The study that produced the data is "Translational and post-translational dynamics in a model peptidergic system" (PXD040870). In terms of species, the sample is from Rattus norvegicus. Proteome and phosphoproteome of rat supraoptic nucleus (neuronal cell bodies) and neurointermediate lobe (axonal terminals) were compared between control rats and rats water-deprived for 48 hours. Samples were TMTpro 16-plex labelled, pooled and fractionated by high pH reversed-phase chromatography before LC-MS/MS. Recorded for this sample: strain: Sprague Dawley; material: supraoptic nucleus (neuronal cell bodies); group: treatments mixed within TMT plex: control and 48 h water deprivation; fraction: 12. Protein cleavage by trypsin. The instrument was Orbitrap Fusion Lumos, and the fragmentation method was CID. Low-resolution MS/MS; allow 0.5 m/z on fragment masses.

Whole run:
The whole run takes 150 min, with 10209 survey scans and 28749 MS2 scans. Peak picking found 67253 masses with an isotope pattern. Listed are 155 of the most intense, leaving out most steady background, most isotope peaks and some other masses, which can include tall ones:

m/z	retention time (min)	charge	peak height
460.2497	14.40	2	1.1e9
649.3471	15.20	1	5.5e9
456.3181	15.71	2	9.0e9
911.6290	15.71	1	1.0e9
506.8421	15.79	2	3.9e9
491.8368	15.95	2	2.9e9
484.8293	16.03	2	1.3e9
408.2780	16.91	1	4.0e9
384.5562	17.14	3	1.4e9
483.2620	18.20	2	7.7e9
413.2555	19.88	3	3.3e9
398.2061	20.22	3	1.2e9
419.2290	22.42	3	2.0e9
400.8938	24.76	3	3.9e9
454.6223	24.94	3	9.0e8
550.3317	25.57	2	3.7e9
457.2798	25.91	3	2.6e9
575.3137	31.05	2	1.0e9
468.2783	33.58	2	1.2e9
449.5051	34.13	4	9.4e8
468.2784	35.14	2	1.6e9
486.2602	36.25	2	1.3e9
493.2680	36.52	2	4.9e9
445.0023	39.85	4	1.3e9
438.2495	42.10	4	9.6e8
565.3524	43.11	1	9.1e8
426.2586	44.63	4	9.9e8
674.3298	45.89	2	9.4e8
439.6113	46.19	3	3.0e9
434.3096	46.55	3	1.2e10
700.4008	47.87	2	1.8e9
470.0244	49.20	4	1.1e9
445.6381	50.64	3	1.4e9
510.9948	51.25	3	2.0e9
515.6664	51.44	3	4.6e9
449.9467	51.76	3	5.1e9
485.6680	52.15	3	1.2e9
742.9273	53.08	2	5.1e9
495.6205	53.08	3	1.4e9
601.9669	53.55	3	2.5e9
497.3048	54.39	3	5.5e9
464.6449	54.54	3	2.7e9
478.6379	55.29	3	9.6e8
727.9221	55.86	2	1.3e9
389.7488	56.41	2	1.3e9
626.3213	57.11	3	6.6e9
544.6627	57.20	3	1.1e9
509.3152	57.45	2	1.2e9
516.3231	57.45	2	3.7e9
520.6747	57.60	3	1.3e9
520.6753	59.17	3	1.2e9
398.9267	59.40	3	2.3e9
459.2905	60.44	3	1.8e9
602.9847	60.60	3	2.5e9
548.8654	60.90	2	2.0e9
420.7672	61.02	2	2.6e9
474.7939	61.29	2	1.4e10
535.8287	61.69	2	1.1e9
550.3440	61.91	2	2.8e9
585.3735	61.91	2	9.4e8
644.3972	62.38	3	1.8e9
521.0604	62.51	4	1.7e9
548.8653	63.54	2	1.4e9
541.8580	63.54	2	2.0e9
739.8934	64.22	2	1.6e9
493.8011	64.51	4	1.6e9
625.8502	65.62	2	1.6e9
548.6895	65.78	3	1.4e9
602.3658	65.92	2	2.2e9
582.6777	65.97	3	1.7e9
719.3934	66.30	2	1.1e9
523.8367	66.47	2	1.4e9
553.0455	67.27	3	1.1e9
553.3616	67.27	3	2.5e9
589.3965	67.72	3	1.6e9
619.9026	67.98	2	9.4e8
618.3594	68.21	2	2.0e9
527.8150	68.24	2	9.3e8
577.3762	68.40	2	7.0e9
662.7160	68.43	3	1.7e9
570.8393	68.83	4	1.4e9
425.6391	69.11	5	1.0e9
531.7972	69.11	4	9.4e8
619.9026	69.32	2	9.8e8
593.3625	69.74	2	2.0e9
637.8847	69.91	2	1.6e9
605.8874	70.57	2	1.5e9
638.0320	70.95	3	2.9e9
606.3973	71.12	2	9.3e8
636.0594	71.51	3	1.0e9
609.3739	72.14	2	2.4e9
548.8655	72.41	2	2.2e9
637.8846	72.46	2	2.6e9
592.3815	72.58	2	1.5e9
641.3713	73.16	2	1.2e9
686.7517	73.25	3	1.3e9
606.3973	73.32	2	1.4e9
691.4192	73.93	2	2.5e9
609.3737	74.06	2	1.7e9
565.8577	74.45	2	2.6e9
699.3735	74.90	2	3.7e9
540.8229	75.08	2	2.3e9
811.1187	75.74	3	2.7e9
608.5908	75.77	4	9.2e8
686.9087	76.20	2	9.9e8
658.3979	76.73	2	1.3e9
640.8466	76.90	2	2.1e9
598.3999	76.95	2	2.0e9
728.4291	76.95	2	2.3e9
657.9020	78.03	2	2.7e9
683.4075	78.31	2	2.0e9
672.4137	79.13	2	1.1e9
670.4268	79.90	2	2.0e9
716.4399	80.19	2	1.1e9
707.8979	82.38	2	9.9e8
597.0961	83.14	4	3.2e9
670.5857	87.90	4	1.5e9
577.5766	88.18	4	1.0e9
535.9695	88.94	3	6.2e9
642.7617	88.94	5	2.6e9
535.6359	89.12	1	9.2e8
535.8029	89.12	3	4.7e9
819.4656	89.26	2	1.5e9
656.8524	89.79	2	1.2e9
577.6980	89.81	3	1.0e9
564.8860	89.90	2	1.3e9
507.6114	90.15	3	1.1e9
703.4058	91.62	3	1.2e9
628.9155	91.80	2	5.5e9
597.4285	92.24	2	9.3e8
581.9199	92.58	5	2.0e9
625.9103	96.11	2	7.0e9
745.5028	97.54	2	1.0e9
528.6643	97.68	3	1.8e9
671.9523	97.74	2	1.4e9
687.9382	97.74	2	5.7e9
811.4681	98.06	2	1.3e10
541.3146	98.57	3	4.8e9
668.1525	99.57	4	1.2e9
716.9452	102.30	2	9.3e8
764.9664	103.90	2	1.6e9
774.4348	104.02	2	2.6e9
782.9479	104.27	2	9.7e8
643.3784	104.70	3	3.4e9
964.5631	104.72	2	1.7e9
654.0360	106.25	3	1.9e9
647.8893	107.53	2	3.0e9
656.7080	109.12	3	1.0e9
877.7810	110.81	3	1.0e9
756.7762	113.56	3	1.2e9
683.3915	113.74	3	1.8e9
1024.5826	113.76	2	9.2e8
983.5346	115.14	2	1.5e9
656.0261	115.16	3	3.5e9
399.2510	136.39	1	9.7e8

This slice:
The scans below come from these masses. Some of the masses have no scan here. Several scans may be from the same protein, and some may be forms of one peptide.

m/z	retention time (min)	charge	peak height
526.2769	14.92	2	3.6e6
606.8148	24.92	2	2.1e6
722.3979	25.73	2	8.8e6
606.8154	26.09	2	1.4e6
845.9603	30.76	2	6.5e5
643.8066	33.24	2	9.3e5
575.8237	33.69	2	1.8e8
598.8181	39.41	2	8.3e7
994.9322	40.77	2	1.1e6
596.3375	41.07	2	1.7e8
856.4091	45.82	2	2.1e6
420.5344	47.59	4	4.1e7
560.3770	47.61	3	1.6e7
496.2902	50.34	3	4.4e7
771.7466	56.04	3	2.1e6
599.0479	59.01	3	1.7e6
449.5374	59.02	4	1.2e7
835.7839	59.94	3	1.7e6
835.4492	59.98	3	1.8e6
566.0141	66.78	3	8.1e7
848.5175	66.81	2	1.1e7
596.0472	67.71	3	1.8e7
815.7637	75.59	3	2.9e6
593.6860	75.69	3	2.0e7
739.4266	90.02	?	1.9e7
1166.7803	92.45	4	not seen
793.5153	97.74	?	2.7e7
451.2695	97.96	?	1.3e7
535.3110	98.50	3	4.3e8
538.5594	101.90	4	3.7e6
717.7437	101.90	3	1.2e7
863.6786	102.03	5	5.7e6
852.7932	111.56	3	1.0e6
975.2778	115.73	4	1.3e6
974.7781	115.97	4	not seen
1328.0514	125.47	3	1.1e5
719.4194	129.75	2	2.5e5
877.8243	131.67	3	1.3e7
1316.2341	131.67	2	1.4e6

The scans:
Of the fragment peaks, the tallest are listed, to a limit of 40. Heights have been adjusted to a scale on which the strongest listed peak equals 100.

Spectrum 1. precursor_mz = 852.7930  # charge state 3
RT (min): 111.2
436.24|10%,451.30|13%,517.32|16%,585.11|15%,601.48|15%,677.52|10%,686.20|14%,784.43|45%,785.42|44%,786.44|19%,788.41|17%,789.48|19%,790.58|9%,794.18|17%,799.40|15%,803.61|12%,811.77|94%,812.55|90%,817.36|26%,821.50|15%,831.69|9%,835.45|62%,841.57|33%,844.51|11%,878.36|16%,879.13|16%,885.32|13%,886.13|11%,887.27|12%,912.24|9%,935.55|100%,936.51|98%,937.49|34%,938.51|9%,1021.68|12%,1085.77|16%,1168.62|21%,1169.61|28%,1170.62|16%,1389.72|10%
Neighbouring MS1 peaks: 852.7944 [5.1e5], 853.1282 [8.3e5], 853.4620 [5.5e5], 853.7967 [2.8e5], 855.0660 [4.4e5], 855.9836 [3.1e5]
Call: (tmtpro)-ADPSLFPPASTPSSLPGLEVNR (prob. 60%)
From: Protein transport protein sec16 (Sec16a, A0A8I5ZTA3), if the peptide is right
Fragment ions: b6 or b16^2 (935.55), y16^2 (811.77), y7 (784.43), y11 (1168.62), b5 (788.41), y4 (517.32), b14-18^2 (821.50), y11^2 (585.11), y17^2 (885.32), b15^2 (887.27)

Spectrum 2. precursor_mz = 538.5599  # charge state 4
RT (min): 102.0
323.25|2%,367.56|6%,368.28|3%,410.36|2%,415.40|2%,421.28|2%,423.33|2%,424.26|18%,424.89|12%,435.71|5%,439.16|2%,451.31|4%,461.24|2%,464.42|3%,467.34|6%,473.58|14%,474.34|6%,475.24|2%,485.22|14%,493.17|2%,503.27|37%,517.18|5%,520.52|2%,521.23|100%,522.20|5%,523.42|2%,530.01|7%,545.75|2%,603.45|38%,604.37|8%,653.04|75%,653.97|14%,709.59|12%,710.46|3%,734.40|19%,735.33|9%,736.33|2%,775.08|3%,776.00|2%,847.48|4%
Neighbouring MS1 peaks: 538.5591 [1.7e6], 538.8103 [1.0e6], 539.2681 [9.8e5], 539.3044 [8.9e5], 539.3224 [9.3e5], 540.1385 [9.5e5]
Call: (tmtpro)-LGQMIVDYEHPLK(tmtpro) (prob. 99%)
From: Nck-associated protein 1 (Nckap1, P55161)
Fragment ions: y8^2 (653.04), b3 or y7^2 (603.45), b4 (734.40), b5^2 (424.26), y9^3 or b6^2 (473.58), y9^2 (709.59), b4 13C (735.33), y1 (451.31), b5 (847.48), y10^2 (775.08), y5^2 (464.42), y6^2 (545.75)

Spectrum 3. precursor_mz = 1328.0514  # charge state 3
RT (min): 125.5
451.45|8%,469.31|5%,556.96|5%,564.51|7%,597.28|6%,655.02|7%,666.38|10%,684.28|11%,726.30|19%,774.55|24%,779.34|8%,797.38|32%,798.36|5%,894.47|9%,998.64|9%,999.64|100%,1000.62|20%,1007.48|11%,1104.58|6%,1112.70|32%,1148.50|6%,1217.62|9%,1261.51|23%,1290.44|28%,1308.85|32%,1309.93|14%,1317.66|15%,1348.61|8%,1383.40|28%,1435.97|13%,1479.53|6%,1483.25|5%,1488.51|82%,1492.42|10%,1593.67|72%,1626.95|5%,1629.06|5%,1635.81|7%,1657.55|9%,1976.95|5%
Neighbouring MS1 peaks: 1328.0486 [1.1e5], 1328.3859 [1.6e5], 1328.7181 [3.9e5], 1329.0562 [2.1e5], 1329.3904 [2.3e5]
Call: (ac)-ASPQDQGAPLPLMPDK(tmtpro)EAYGTC(cam)PVLPQPILK(tmtpro) (prob. 99%)
From: non-specific serine/threonine protein kinase (Araf, A6JZR2)
Fragment ions: y6 (999.64), y21^2 (1488.51), y23^2 (1593.67), y7 (1112.70), y9 (1308.85), b8 (797.38), y30^3 (1290.44), y19^2 (1383.40), y4 (774.55), y29^3 (1261.51), y6 13C (1000.62), b7 (726.30), y18^2 (1317.66), y9 13C (1309.93), b24^2 (1435.97), b10 (1007.48), b25^2 (1492.42), y25^2 (1657.55), b12 (1217.62), b9 (894.47), y1 (451.45), b8-18 (779.34), b13 (1348.61), y9^2 (655.02), y2 (564.51), y21-18^2 (1479.53), b11 (1104.58), b25-18^2 (1483.25), y24^2 (1629.06), b8 13C (798.36), y12 (1626.95), y7^2 (556.96)

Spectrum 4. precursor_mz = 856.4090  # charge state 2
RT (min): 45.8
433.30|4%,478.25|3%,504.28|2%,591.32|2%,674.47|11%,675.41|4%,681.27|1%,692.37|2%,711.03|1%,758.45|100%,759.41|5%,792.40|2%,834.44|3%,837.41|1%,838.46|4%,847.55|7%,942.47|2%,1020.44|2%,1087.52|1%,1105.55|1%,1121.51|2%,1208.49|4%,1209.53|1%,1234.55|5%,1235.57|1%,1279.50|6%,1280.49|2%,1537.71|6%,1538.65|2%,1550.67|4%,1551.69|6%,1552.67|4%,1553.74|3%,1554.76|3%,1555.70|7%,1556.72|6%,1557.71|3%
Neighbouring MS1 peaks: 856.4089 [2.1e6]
Call: (tmtpro)-QASTYSYETSDR (prob. 99%)
From: Microtubule-associated protein 1B (Map1b, P15205)
Fragment ions: b4-18 (674.47), prec-18^2 (847.55), y11 (1279.50), b11 (1537.71), b8 (1234.55), b1 (433.30), b5-17 (838.46), y10 (1208.49), y4 (478.25), y9 (1121.51), b6 (942.47), b4 (692.37), y11 13C (1280.49), b11 13C (1538.65), b3 (591.32), b2 (504.28), b5-18 (837.41), b7 (1105.55), y10 13C (1209.53), b8 13C (1235.57), b7-18 (1087.52)

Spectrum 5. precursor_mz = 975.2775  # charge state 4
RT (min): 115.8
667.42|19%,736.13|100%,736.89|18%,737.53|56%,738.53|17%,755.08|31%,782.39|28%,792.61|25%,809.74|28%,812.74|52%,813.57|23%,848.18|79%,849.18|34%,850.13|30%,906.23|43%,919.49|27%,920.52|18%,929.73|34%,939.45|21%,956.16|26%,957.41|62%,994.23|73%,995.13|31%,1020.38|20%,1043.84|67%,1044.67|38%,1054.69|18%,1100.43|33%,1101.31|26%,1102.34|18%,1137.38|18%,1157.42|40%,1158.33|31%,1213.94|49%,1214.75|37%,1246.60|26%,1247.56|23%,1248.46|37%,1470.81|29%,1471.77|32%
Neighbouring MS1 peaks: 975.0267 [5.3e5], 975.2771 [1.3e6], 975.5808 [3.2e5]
Call: (tmtpro)-K(tmtpro)PPMMSIDDAYEVLNLPVGQGLHDESK(tmtpro) via the M+2 peak (prob. 90%); alternatively (tmtpro)-K(tmtpro)PPMMSIDDAYEVLN(deam)LPVGQGLHDESK(tmtpro) via the M+1 peak (prob. 5%)
From: DnaJ (Hsp40) homolog, subfamily C, member 13 (Predicted) (Dnajc13, A6I2L6)
Fragment ions for the leading candidate: y11^2 (736.13), b10^2 (848.18), b12^2 (994.23), b13^2 (1043.84), b1 (737.53), b9^2 (812.74), b16^2 (1213.94), y14^2 (906.23), b15^2 (1157.42), b11^2 (929.73), b14^2 (1100.43), y11 13C (1471.77), b8^2 (755.08), y11 (1470.81), y4 (782.39), y5 (919.49), y12^2 (792.61), y16^2 (1020.38), y3 (667.42), y5 13C (920.52), y18^2 (1137.38), b1 13C (738.53)

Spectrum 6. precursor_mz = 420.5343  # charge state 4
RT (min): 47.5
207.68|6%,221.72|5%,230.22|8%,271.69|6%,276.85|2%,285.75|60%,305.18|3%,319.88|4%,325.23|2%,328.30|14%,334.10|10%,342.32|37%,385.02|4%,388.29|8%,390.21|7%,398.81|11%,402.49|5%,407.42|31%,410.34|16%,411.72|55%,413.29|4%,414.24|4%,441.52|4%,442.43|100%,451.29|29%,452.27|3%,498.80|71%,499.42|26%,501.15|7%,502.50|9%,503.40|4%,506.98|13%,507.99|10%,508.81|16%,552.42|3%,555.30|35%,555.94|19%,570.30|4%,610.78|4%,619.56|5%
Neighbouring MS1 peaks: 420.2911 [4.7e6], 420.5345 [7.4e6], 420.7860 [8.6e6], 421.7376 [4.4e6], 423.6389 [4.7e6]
Call: (tmtpro)-HLGALK(tmtpro)K(tmtpro) (prob. 90%)
From: E3 ubiquitin-protein ligase (Ubr3, D4A7F0)
Fragment ions: b1 or y2^2 (442.43), y3^2 (498.80), b4^2 (342.32), b2 (555.30), y1 (451.29), b6^3 (410.34), b5^2 (398.81), y6^2 (619.56), a1 (414.24), y1 13C (452.27)

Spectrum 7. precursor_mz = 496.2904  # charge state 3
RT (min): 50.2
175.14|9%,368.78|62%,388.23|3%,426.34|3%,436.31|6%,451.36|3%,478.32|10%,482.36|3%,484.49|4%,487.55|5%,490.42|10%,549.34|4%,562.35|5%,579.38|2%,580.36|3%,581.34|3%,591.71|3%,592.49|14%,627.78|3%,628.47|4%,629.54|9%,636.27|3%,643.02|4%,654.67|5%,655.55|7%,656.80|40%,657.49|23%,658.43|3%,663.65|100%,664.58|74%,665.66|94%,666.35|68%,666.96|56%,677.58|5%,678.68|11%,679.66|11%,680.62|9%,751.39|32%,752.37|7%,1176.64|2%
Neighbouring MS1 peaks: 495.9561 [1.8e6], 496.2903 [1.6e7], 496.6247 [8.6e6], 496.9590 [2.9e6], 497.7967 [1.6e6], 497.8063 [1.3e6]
Call: (tmtpro)-MLSDK(tmtpro)ER (prob. 99%)
From: Lamin-B1 (Lmnb1, P70615)
Fragment ions: y3^2 (368.78), b6^2 (656.80), b4 (751.39), b5^2 (592.49), prec-18^3 (490.42), y1 (175.14), b4 13C (752.37), b1 (436.31), b2 (549.34), b3 (636.27), y4^2 (426.34)

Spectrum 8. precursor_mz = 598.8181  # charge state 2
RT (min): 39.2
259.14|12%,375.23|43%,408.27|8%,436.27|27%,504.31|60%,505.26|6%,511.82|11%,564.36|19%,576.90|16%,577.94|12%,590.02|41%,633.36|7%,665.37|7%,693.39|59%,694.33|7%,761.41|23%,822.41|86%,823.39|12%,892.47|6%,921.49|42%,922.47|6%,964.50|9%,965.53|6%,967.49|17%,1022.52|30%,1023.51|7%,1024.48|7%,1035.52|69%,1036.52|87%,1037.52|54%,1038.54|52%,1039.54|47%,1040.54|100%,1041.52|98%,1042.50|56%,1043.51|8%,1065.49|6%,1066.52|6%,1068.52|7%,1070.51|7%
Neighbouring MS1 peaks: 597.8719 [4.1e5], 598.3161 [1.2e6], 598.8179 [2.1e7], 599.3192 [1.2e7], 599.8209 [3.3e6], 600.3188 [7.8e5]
Call: (tmtpro)-MQEEVTR (prob. 99%)
From: Plectin (Plec, P30427)
Fragment ions: b4 (822.41), y4 (504.31), b3 (693.39), y3 (375.23), b5 (921.49), prec-18^2 (590.02), b6 (1022.52), b1 (436.27), y6 (761.41), b2 (564.36), b4 13C (823.39), y2-17 (259.14), a1 (408.27), a3 (665.37), b6 13C (1023.51), y5 (633.36), b3 13C (694.33), y4 13C (505.26), b5 13C (922.47)

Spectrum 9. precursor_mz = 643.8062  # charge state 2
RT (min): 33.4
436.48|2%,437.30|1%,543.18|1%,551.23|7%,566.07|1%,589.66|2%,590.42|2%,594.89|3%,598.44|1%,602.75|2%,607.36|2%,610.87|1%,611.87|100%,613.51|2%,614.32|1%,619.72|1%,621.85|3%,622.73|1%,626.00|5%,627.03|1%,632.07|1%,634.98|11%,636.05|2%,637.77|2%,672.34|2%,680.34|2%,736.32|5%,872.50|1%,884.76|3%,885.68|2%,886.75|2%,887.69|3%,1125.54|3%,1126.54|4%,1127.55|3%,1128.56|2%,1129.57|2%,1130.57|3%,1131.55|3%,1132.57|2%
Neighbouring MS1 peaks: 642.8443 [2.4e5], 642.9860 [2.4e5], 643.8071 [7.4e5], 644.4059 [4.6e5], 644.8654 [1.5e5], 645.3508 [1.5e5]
Call: (tmtpro)-MDEM(ox)STPR (prob. 35%)
From: Microtubule-associated protein 1B (Map1b, P15205), if the peptide is right
Fragment ions: prec-18^2 (634.98), b2 (551.23), y6 (736.32), b3 (680.34), b1 (436.48)

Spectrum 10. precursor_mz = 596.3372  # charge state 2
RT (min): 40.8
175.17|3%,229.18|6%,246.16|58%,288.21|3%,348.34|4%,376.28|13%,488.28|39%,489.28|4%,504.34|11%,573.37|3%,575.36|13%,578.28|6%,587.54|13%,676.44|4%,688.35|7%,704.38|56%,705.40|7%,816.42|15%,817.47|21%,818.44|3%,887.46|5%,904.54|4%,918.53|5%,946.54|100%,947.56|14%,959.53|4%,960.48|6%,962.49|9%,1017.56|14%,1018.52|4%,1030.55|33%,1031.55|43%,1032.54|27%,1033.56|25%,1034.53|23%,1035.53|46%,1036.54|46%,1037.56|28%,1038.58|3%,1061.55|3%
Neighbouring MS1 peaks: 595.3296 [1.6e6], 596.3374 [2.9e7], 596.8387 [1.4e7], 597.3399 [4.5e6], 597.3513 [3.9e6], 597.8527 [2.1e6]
Call: (tmtpro)-AQAELEAR (prob. 99%)
From: Plectin (Plec, P30427)
Fragment ions: b6 (946.54), y2 (246.16), b4 (704.38), y4 (488.28), b5 (817.47), y7 (816.42), b6 13C (947.56), b7 (1017.56), b1 (376.28), prec-18^2 (587.54), b3 (575.36), b2 (504.34), b4 13C (705.40), y6 (688.35), y2-17 (229.18), a6 (918.53), a4 (676.44), b7 13C (1018.52), y4 13C (489.28), a1 (348.34), y1 (175.17), b5 13C (818.44)

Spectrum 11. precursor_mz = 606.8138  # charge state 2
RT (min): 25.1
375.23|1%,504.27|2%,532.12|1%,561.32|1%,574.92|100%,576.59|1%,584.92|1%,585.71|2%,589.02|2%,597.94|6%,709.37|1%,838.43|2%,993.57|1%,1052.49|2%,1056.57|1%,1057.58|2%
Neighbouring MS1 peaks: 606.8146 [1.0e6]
Call: (tmtpro)-M(ox)QEEVTR (prob. 65%); alternatively (tmtpro)-QEFEAER (prob. 20%); alternatively (tmtpro)-M(ox)QEESLR (prob. 5%)
From: Plectin (Plec, P30427), if the peptide is right
Fragment ions for the leading candidate: prec-18^2 (597.94), b4 (838.43)

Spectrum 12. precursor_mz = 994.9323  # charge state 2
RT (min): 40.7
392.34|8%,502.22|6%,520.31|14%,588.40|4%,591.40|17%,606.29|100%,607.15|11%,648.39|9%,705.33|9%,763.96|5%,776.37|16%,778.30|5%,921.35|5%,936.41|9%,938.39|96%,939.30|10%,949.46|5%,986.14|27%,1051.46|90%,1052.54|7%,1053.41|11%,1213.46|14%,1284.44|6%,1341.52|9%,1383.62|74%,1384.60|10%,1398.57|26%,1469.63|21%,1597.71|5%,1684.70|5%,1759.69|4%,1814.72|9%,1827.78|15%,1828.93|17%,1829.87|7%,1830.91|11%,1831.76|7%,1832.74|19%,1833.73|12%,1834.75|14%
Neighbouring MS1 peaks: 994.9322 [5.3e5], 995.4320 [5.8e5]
Call: (tmtpro)-SQAGGAC(cam)DC(cam)GDSNVMR (prob. 99%)
From: E3 ubiquitin-protein ligase (Ubr3, D4A7F0)
Fragment ions: y5 (606.29), y8 (938.39), b8 (1051.46), b11 (1383.62), prec-18^2 (986.14), y13 (1398.57), y14 (1469.63), b3 (591.40), b6 (776.37), y10 (1213.46), b2 (520.31), y5 13C (607.15), y9 (1053.41), b11 13C (1384.60), y8 13C (939.30), y12 (1341.52), b7 (936.41), b4 (648.39), b15 (1814.72), b5 (705.33), b1 (392.34), b8 13C (1052.54), y11 (1284.44), y8-17 (921.35), y7 (778.30), y15 (1597.71), y5-18 (588.40)

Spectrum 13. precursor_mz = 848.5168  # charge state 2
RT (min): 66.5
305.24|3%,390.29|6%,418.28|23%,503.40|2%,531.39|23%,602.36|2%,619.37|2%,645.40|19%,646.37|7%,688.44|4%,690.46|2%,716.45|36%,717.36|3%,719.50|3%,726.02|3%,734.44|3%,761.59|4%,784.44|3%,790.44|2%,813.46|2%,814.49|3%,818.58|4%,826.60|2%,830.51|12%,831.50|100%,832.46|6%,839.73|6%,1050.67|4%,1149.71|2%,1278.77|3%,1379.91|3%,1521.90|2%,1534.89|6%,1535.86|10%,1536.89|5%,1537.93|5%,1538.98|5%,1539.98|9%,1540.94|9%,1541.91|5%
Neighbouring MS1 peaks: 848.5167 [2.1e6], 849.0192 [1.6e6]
Call: (tmtpro)-LK(tmtpro)AEVTEAAR (prob. 99%)
From: Plectin (Plec, P30427)
Fragment ions: b1 (418.28), prec-18^2 (839.73), a1 (390.29), b4 (1050.67), b9^2 (761.59), y9 (1278.77), b8^2 (726.02), b7 (1379.91), b7^2 (690.46), b9 (1521.90), b5 (1149.71)

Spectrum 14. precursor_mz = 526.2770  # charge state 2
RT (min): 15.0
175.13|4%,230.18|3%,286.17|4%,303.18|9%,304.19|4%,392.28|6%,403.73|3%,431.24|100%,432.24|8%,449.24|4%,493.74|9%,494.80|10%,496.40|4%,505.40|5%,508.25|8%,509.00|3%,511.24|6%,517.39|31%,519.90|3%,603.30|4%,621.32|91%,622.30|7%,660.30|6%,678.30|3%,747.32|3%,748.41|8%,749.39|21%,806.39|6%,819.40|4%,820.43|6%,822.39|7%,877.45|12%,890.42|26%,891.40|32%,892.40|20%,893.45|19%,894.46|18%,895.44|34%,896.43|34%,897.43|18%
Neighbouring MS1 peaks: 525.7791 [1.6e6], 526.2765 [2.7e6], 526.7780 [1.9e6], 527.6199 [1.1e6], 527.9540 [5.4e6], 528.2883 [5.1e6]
Call: (tmtpro)-SGGN(deam)GAGAR (prob. 99%)
From: MAP7 domain-containing protein 2 (Map7d2, D4A4L4)
Fragment ions: y5 (431.24), b4 (621.32), prec-18^2 (517.39), b6 (749.39), b8 (877.45), y3 (303.18), y5 13C (432.24), b4 13C (622.30), b7 (806.39), b1 (392.28), y3-17 (286.17), b2 (449.24), y1 (175.13), b5 (678.30)

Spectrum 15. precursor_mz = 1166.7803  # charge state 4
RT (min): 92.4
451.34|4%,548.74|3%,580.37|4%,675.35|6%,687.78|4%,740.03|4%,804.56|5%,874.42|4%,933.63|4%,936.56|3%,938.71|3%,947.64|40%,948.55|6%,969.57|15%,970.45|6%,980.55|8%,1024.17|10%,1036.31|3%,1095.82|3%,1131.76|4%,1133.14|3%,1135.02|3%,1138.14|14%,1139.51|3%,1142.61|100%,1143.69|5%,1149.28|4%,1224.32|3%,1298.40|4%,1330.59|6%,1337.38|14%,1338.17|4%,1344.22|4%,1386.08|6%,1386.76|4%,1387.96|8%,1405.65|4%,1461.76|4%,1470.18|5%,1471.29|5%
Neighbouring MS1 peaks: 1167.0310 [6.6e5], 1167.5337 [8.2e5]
Call: (tmtpro)-TPGDFNYAYQK(tmtpro)PESTTES(ph)PDEEDYDYESHEK(tmtpro) (prob. 55%); alternatively (tmtpro)-TPGDFNYAYQK(tmtpro)PES(ph)TTESPDEEDYDYESHEK(tmtpro) (prob. 25%); alternatively (tmtpro)-TPGDFNYAYQK(tmtpro)PEST(ph)TESPDEEDYDYESHEK(tmtpro) (prob. 10%); alternatively (tmtpro)-TPGDFNYAYQK(tmtpro)PESTT(ph)ESPDEEDYDYESHEK(tmtpro) (prob. 10%)
From: Microtubule-associated protein 1B (Map1b, P15205)
Fragment ions for the leading candidate: prec-98^4 (1142.61), b11^2 (947.64), y19^2 or y20-98^2 (1337.38), y13^2 (980.55), y20^2 (1386.08), b4 (675.35), y11^2 (874.42), b10 (1461.76), y1 (451.34), y5 (933.63), b18-18^2 (1344.22), y2 (580.37), y6^2 (548.74), y18-98^2 (1224.32), b6 (936.56)

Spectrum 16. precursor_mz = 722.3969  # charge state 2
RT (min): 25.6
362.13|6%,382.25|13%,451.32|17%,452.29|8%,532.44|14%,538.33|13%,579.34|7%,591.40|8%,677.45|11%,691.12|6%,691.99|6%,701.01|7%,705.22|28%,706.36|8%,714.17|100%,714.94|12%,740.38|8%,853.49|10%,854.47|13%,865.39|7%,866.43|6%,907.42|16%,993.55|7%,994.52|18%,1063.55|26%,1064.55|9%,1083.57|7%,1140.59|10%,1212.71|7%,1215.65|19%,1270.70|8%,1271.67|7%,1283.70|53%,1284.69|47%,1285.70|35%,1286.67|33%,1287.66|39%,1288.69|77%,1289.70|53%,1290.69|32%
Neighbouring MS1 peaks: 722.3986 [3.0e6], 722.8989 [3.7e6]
Call: (tmtpro)-GTQNC(cam)QK(tmtpro) (prob. 99%)
From: Protein transport protein sec16 (Sec16a, A0A8I5ZTA3)
Fragment ions: b4 (705.22), y1 (451.32), a4 (677.45), y4 (853.49), b4 13C (706.36), b3 (591.40), b6 (993.55), y2 (579.34), b5 (865.39), b1 (362.13)

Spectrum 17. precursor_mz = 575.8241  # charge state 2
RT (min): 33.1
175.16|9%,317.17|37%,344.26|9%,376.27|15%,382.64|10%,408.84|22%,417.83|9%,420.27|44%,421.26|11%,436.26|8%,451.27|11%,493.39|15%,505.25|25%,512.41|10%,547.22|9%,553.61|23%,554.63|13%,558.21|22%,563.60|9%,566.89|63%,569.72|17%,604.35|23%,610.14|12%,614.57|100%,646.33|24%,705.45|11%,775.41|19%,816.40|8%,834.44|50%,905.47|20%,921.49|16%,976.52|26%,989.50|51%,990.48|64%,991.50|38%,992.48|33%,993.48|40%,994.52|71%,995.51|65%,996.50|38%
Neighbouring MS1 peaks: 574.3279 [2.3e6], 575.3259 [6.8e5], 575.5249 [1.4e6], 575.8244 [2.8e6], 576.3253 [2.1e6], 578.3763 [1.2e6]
Compared with scan 13, the neutral mass is about 545.39 Da lighter. Shifted by that mass: that scan's b4 to 505.25 (b2 here), b5 to 604.35 (b3 here), b7 to 834.44 (b5 here), b9 to 976.52 (b7 here).
Call: (tmtpro)-AEVTEAAR (prob. 99%)
From: Plectin (Plec, P30427)
Fragment ions: prec-18^2 (566.89), b5 (834.44), y3 (317.17), b7 (976.52), b2 (505.25), y6 (646.33), b3 (604.35), b6 (905.47), y7 (775.41), b1 (376.27), b4 (705.45), y1 (175.16), y5 (547.22), b5-18 (816.40)

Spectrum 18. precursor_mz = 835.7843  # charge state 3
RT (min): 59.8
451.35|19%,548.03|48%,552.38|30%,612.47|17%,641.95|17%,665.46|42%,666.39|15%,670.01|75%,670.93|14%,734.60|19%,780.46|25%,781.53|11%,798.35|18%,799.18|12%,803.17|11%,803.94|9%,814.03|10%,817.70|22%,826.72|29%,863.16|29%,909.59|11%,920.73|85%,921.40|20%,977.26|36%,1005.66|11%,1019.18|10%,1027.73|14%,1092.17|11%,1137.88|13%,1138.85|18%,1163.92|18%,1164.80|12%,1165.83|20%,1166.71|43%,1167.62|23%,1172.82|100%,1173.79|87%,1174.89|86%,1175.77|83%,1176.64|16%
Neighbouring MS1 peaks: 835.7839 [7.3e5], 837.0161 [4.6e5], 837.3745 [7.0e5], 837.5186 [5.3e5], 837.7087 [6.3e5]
Call: (tmtpro)-NQK(tmtpro)DEDEQEDLTK(tmtpro) via the M+1 peak (prob. 99%)
From: SWI/SNF related, matrix associated, actin dependent regulator of chromatin, subfamily c, member 1 (Predicted), isoform CRA_a (Smarcc1, A6I3D4)
Fragment ions: b10^2 (920.73), b6^2 (670.01), b4^2 (548.03), y7 (1166.71), y3 (665.46), b11^2 (977.26), y2 (552.38), b9^2 (863.16), y4 (780.46), y7 13C (1167.62), y1 (451.35), b7^2 (734.60), b8^2 (798.35), b5^2 (612.47), y3 13C (666.39), b12^2 (1027.73), y4 13C (781.53), y5 (909.59)

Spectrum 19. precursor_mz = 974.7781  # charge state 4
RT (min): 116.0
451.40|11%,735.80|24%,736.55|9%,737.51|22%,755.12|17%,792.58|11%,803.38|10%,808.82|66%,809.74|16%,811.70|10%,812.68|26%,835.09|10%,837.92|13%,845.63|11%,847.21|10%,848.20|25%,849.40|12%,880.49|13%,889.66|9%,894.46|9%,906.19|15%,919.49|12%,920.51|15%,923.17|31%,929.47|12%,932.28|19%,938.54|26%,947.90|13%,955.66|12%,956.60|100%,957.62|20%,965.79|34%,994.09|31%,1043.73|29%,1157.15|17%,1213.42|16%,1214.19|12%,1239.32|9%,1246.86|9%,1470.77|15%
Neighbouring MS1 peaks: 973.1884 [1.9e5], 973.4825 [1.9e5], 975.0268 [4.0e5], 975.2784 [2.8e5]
Call: (tmtpro)-K(tmtpro)PPMMSIDDAYEVLNLPVGQGLHDESK(tmtpro) (prob. 99%)
From: DnaJ (Hsp40) homolog, subfamily C, member 13 (Predicted) (Dnajc13, A6I2L6)
Fragment ions: b12^2 (994.09), b13^2 (1043.73), b9^2 (812.68), b10^2 (848.20), y11^2 (735.80), b1 (737.51), b8^2 (755.12), b15^2 (1157.15), y14^2 (906.19), y11 (1470.77), b11^2 (929.47), y15^2 (955.66), y5 (919.49), y1 (451.40), y12^2 (792.58)

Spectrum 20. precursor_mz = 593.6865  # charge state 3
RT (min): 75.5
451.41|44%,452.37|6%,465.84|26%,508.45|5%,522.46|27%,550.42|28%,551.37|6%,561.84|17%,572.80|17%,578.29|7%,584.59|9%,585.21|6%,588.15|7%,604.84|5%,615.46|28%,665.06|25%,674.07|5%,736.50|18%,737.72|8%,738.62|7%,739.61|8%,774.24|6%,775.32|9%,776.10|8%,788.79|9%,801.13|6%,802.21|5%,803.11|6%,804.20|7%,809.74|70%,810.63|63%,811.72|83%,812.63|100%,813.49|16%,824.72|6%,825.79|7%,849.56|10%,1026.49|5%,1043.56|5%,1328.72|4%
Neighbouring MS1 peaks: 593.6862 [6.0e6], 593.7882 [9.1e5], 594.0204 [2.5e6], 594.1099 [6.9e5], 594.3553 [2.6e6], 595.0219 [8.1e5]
Call: (tmtpro)-RPENELWVK(tmtpro) (prob. 99%)
From: Trimethyllysine dioxygenase, mitochondrial (Tmlhe, Q91ZW6)
Fragment ions: y1 (451.41), b7^2 (615.46), y2 (550.42), b6^2 (522.46), b5^2 (465.84), b8^2 (665.06), y3 (736.50), y4 (849.56), y1 13C (452.37), y2 13C (551.37), b6-17 (1026.49), b6 (1043.56), b8 (1328.72)

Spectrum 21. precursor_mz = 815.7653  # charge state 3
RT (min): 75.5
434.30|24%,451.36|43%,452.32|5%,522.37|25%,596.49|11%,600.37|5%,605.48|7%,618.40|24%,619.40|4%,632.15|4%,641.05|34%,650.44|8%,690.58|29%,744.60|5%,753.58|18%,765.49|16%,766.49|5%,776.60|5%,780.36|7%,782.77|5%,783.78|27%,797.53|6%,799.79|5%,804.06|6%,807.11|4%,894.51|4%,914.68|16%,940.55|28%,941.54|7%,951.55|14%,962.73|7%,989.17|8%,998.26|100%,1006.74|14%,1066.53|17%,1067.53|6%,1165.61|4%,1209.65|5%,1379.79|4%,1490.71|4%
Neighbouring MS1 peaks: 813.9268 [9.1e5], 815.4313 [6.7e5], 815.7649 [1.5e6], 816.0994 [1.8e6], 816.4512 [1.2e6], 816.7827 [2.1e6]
Call: (tmtpro)-EPSPPQPTAAVDGEDQAK(tmtpro) (prob. 99%)
From: Pre-B-cell leukemia transcription factor-interacting protein 1 (Pbxip1, A2VD12)
Fragment ions: b17^2 (998.26), y1 (451.36), b10^2 (641.05), b11^2 (690.58), b6 (940.55), y2 (522.37), b1 (434.30), b3 (618.40), y12^2 (753.58), y7 (1066.53), y15^2 (914.68), y4 (765.49), y17^2 (1006.74), y6 (951.55), b9-18^2 (596.49), b17-18^2 (989.17), y3 (650.44), b6 13C (941.54), b9^2 (605.48), b16^2 (962.73), y7 13C (1067.53), y12-18^2 (744.60), b3-18 (600.37), b9 (1209.65), b13^2 (776.60), y1 13C (452.32), y4 13C (766.49), b11 (1379.79), y5 (894.51), b3 13C (619.40), y8 (1165.61)

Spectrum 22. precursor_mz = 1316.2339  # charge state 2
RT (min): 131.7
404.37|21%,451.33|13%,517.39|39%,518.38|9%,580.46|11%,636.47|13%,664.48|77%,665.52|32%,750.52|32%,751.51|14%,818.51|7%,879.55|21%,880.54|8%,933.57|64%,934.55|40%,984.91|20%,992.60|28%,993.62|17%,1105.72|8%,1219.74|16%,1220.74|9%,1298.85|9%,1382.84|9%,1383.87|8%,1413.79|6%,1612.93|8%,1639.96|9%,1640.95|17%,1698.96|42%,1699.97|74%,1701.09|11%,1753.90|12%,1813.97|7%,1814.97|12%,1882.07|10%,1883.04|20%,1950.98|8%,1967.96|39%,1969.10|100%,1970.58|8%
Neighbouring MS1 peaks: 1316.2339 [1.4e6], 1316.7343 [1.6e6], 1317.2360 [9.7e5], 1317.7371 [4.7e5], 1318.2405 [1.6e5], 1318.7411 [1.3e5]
Call: (tmtpro)-VLFPGN(deam)STQYNILEGLEK(tmtpro) (prob. 95%)
From: Microtubule-associated protein 1B (Map1b, P15205)
Fragment ions: b3 (664.48), b6 (933.57), y12 (1698.96), b6 13C (934.55), y15 (1967.96), b2 (517.39), y4 (750.52), b3 13C (665.52), y6 (992.60), y5 (879.55), b1 (404.37), y15^2 (984.91), y6 13C (993.62), y8 (1219.74), y4 13C (751.51), a3 (636.47), y1 (451.33), y2 (580.46), b14 (1882.07), y8 13C (1220.74), b12 (1639.96), b2 13C (518.38), y9 (1382.84), y7 (1105.72), y9 13C (1383.87), y15-17 (1950.98), y5 13C (880.54), b5 (818.51), y13 (1813.97)

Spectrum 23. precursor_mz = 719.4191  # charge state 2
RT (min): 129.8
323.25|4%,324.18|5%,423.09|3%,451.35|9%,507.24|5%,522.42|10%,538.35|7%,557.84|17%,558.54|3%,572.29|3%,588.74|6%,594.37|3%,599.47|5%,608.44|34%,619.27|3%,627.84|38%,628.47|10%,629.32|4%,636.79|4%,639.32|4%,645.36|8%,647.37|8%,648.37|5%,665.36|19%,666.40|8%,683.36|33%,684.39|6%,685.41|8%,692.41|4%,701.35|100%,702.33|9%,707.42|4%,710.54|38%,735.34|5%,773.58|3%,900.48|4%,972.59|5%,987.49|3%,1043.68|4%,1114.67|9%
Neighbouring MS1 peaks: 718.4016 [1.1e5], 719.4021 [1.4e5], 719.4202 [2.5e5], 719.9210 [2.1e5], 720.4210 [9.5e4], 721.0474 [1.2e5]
Call: (tmtpro)-LLLEAQAATGF (prob. 95%)
From: Plectin (Plec, P30427)
Fragment ions: prec-18^2 (710.54), y7 (665.36), b8 (1114.67), y7 13C (666.40), y7-18 (647.37), y3 (324.18), b6 (972.59), b7 (1043.68), y6 (594.37), b4 (773.58)

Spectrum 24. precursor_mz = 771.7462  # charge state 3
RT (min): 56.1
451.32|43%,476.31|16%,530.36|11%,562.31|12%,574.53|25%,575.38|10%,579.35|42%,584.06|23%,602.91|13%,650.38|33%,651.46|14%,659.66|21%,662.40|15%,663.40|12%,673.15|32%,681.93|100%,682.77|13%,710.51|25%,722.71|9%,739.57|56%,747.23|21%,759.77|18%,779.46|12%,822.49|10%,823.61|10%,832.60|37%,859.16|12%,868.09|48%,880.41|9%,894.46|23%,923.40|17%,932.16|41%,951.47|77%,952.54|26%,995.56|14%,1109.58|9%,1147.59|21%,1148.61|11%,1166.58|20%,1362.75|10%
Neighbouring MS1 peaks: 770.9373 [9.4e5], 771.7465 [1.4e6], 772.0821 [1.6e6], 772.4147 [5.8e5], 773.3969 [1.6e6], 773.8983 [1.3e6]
Call: K(tmtpro)PEYEPVGNTDEAQK(tmtpro) (prob. 75%); alternatively (tmtpro)-KPEYEPVGNTDEAQK(tmtpro) (prob. 25%)
From: ADP-ribosylation factor GTPase-activating protein 3 (Arfgap3, Q4KLN7)
Fragment ions for the leading candidate: y10^2 (681.93), b5 (951.47), b13^2 (868.09), y1 (451.32), y2 (579.35), b14^2 (932.16), b12^2 (832.60), y3 (650.38), b5 13C (952.54), b7^2 (574.53), b10^2 (710.51), y8^2 (584.06), y5 (894.46), b7 (1147.59), y8 (1166.58), b5^2 (476.31), y3 13C (651.46), y6 (995.56), b8^2 (602.91), y2-17 (562.31), y4 (779.46), b2 (530.36), b7 13C (1148.61), b12-18^2 (823.61), y10 (1362.75), b4 (822.49), y7 (1109.58)

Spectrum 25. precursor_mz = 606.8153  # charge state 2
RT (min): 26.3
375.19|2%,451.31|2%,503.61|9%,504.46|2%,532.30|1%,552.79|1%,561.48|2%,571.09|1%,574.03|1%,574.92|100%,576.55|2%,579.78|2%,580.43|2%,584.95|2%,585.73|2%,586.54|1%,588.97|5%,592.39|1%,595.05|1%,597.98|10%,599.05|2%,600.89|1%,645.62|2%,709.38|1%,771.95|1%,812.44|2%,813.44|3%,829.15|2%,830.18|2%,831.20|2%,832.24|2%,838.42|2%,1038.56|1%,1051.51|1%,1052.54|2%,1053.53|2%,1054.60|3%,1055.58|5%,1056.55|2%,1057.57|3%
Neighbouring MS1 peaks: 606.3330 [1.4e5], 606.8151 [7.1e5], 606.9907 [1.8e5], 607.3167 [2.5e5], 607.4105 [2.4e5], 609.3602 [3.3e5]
Call: (tmtpro)-M(ox)QEEVTR (prob. 80%); alternatively (tmtpro)-M(ox)QEESLR (prob. 10%)
From: Plectin (Plec, P30427), if the peptide is right
Fragment ions for the leading candidate: prec-18^2 (597.98)

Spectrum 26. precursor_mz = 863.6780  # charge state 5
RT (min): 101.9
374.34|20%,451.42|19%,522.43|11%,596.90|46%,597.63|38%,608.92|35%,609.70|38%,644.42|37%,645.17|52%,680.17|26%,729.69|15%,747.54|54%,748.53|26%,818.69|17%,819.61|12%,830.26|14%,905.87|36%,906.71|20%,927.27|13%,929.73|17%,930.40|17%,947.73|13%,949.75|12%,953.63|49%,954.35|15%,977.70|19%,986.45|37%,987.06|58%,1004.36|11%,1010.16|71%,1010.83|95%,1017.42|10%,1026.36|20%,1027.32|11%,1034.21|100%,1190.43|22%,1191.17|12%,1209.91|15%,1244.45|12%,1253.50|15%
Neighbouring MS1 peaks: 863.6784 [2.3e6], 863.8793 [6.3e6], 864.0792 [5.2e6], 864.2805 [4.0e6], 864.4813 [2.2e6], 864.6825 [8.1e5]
Call: unidentified

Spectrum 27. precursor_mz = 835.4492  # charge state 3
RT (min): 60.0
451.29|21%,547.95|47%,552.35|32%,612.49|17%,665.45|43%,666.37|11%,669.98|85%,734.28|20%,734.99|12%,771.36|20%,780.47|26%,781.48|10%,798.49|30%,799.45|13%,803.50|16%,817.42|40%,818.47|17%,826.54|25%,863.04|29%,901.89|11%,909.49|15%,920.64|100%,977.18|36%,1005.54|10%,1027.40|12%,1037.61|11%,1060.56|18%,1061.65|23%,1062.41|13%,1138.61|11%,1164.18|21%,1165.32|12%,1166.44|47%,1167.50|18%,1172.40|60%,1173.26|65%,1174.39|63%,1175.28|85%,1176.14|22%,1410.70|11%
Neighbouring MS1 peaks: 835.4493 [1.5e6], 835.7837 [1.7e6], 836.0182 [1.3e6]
Call: (tmtpro)-NQK(tmtpro)DEDEQEDLTK(tmtpro) (prob. 99%)
From: SWI/SNF related, matrix associated, actin dependent regulator of chromatin, subfamily c, member 1 (Predicted), isoform CRA_a (Smarcc1, A6I3D4)
Fragment ions: b10^2 (920.64), b6^2 (669.98), b4^2 (547.95), y3 (665.45), b11^2 (977.18), y2 (552.35), b8^2 (798.49), b9^2 (863.04), y4 (780.47), y1 (451.29), b7^2 (734.28), b5^2 (612.49), y5 (909.49), b12^2 (1027.40), y6 (1037.61), y3 13C (666.37), y9 (1410.70), y4 13C (781.48)

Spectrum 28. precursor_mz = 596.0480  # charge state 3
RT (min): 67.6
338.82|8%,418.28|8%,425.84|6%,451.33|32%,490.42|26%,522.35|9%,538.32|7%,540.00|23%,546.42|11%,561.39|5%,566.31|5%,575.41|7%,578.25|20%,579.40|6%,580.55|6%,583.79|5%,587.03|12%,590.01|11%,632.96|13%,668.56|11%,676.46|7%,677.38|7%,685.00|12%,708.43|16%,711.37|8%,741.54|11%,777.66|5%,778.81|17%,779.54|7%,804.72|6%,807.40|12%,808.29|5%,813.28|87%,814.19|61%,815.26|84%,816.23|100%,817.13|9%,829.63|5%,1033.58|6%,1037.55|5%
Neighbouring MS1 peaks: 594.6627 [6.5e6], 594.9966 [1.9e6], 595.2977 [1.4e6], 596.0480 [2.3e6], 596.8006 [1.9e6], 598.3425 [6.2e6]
Call: (tmtpro)-LK(tmtpro)EVDAAK(tmtpro) (prob. 99%)
From: Isoform 2 of Protein kinase C and casein kinase substrate in neurons 2 protein (Pacsin2, Q9QY17-2) (or a close relative)
Fragment ions: y1 (451.33), b3^2 (490.42), b4^2 (540.00), y4 (708.43), b6^2 (632.96), y5 (807.40), y7^2 (685.00), b7^2 (668.56), prec-18^3 (590.01), y2 (522.35), b1 (418.28), y3-18 (575.41), b2^2 (425.84), y5 13C (808.29)

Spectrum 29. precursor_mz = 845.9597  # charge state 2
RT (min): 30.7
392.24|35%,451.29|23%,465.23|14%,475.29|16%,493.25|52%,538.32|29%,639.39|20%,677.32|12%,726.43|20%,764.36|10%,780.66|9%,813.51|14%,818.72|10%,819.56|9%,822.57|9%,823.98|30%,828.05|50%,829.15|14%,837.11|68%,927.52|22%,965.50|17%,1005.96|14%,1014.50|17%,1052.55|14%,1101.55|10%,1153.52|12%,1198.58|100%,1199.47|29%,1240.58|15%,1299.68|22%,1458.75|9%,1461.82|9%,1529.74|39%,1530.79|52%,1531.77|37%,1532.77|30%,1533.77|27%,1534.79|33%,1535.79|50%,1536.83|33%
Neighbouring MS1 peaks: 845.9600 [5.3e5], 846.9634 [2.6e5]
Call: (tmtpro)-STPSSSNSTSK(tmtpro) (prob. 99%)
From: Phosphatidylinositol-binding clathrin assembly protein (Picalm, O55012)
Fragment ions: y9 (1198.58), prec-18^2 (837.11), b2 (493.25), b1 (392.24), y9 13C (1199.47), y2 (538.32), y1 (451.29), y10 (1299.68), y6 (927.52), y4 (726.43), y3 (639.39), y7 (1014.50), b7 (965.50), b2-18 (475.29), b10 (1240.58), b8 (1052.55), a2 (465.23), b4 (677.32), b9 (1153.52), b5 (764.36), y8 (1101.55)

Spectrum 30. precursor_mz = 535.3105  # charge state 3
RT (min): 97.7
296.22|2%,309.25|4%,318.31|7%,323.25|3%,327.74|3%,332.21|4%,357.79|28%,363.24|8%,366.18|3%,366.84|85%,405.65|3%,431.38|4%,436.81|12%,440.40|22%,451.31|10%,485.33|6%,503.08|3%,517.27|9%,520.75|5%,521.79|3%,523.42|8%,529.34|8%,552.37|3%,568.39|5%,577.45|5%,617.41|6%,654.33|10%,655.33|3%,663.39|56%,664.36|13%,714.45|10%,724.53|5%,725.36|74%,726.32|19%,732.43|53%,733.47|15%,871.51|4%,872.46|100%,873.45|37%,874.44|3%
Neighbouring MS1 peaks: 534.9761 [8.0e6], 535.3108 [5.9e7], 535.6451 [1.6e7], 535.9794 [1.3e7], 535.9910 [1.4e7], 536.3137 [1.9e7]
Call: (tmtpro)-FLC(cam)FSPPK(tmtpro) (prob. 80%); alternatively (tmtpro)-FLC(cam)FPSPK(tmtpro) (prob. 20%)
From: Isoform 4 of Tropomyosin alpha-1 chain (Tpm1, P04692-4), if the peptide is right
Fragment ions for the leading candidate: b4 (872.46), y4^2 (366.84), b3 (725.36), y4 (732.43), b4 13C (873.45), y4-18^2 (357.79), y5^2 (440.40), b3 13C (726.32), y4 13C (733.47), b4^2 (436.81), y1 (451.31), y4-18 (714.45), b3^2 (363.24), y3^2 (323.25)

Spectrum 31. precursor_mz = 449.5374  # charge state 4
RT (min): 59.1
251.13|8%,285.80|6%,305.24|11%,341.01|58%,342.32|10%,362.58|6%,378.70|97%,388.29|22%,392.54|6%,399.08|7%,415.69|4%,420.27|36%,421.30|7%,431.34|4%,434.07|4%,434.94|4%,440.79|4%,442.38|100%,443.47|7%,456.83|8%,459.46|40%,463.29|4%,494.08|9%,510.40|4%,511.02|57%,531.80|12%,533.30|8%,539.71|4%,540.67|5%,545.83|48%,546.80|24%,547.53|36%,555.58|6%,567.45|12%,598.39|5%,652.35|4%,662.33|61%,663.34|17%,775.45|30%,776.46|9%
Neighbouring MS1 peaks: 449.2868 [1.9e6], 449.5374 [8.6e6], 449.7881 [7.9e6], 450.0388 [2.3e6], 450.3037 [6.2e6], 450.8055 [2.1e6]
Call: (tmtpro)-DLEIHK(tmtpro)K(tmtpro) (prob. 98%)
From: ADP-ribosylation factor GTPase-activating protein 3 (Arfgap3, Q4KLN7)
Fragment ions: y2^2 (442.38), y4^3 (378.70), b3 (662.33), y3^2 (511.02), y6^3 (459.46), b1 (420.27), b4 (775.45), b4^2 (388.29), b3 13C (663.34), y4^2 (567.45), b4 13C (776.46), b2 (533.30), b5^2 (456.83), b1 13C (421.30)

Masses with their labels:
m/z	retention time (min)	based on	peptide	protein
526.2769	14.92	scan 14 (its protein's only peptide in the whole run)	(tmtpro)-SGGN(deam)GAGAR	Map7d2 (rests on one peptide)
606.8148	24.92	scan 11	(tmtpro)-M(ox)QEEVTR (uncertain)	Plec, if the peptide is right
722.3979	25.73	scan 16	(tmtpro)-GTQNC(cam)QK(tmtpro)	Sec16a
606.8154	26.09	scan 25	(tmtpro)-M(ox)QEEVTR (uncertain)	Plec, if the peptide is right
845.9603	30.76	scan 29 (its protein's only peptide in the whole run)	(tmtpro)-STPSSSNSTSK(tmtpro)	Picalm (rests on one peptide)
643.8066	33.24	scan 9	(tmtpro)-MDEM(ox)STPR (only a guess)	Map1b, if the peptide is right
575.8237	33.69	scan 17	(tmtpro)-AEVTEAAR	Plec
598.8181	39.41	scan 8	(tmtpro)-MQEEVTR	Plec
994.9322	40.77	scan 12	(tmtpro)-SQAGGAC(cam)DC(cam)GDSNVMR	Ubr3
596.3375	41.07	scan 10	(tmtpro)-AQAELEAR	Plec
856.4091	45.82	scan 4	(tmtpro)-QASTYSYETSDR	Map1b
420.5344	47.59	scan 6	(tmtpro)-HLGALK(tmtpro)K(tmtpro)	Ubr3
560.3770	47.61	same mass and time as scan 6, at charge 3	(tmtpro)-HLGALK(tmtpro)K(tmtpro)	Ubr3
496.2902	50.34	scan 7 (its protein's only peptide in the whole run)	(tmtpro)-MLSDK(tmtpro)ER	Lmnb1 (rests on one peptide)
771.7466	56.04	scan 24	K(tmtpro)PEYEPVGNTDEAQK(tmtpro) (site uncertain)	Arfgap3
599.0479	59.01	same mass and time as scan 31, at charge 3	(tmtpro)-DLEIHK(tmtpro)K(tmtpro)	Arfgap3
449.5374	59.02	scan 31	(tmtpro)-DLEIHK(tmtpro)K(tmtpro)	Arfgap3
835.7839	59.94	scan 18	(tmtpro)-NQK(tmtpro)DEDEQEDLTK(tmtpro) via the M+1 peak	Smarcc1
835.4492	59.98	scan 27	(tmtpro)-NQK(tmtpro)DEDEQEDLTK(tmtpro)	Smarcc1
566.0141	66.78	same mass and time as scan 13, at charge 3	(tmtpro)-LK(tmtpro)AEVTEAAR	Plec
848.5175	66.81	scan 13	(tmtpro)-LK(tmtpro)AEVTEAAR	Plec
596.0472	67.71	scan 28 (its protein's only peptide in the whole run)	(tmtpro)-LK(tmtpro)EVDAAK(tmtpro)	Pacsin2 (or a close relative) (rests on one peptide)
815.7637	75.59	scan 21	(tmtpro)-EPSPPQPTAAVDGEDQAK(tmtpro)	Pbxip1
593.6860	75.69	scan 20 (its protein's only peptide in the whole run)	(tmtpro)-RPENELWVK(tmtpro)	Tmlhe (rests on one peptide)
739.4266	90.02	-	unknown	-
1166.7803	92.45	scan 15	(tmtpro)-TPGDFNYAYQK(tmtpro)PESTTES(ph)PDEEDYDYESHEK(tmtpro) (site uncertain)	Map1b
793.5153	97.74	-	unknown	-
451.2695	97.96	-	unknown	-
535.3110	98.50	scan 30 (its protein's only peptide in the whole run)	(tmtpro)-FLC(cam)FSPPK(tmtpro) (uncertain)	Tpm1, if the peptide is right (rests on one peptide)
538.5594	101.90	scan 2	(tmtpro)-LGQMIVDYEHPLK(tmtpro)	Nckap1
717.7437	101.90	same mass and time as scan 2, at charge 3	(tmtpro)-LGQMIVDYEHPLK(tmtpro)	Nckap1
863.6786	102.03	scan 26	unknown	-
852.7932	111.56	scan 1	(tmtpro)-ADPSLFPPASTPSSLPGLEVNR (uncertain)	Sec16a, if the peptide is right
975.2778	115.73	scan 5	(tmtpro)-K(tmtpro)PPMMSIDDAYEVLNLPVGQGLHDESK(tmtpro) via the M+2 peak	Dnajc13
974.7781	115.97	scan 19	(tmtpro)-K(tmtpro)PPMMSIDDAYEVLNLPVGQGLHDESK(tmtpro)	Dnajc13
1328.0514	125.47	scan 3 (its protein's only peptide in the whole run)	(ac)-ASPQDQGAPLPLMPDK(tmtpro)EAYGTC(cam)PVLPQPILK(tmtpro)	Araf (rests on one peptide)
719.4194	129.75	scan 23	(tmtpro)-LLLEAQAATGF	Plec
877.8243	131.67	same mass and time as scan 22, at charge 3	(tmtpro)-VLFPGN(deam)STQYNILEGLEK(tmtpro)	Map1b
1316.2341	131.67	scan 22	(tmtpro)-VLFPGN(deam)STQYNILEGLEK(tmtpro)	Map1b

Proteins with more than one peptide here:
- Scans 4, 15 and 22: 3 peptides of Microtubule-associated protein 1B (Map1b, P15205). These scans cover residues 487-504, 1857-1887 and 2046-2057 of its 2461 residues. Scan 9 may belong here too.
- Scans 6 and 12: 2 peptides of E3 ubiquitin-protein ligase (Ubr3, D4A7F0). These scans cover residues 161-176 and 1587-1593 of its 1886 residues.
- Scans 8, 10, 13, 17 and 23: 5 peptides of Plectin (Plec, P30427). These scans cover residues 1524-1531, 1537-1543, 2352-2361 and 3527-3537 of its 4687 residues. Scans 11 and 25 may belong here too.
- Scans 24 and 31: 2 peptides of ADP-ribosylation factor GTPase-activating protein 3 (Arfgap3, Q4KLN7). These scans cover residues 282-288 and 414-428 of its 525 residues.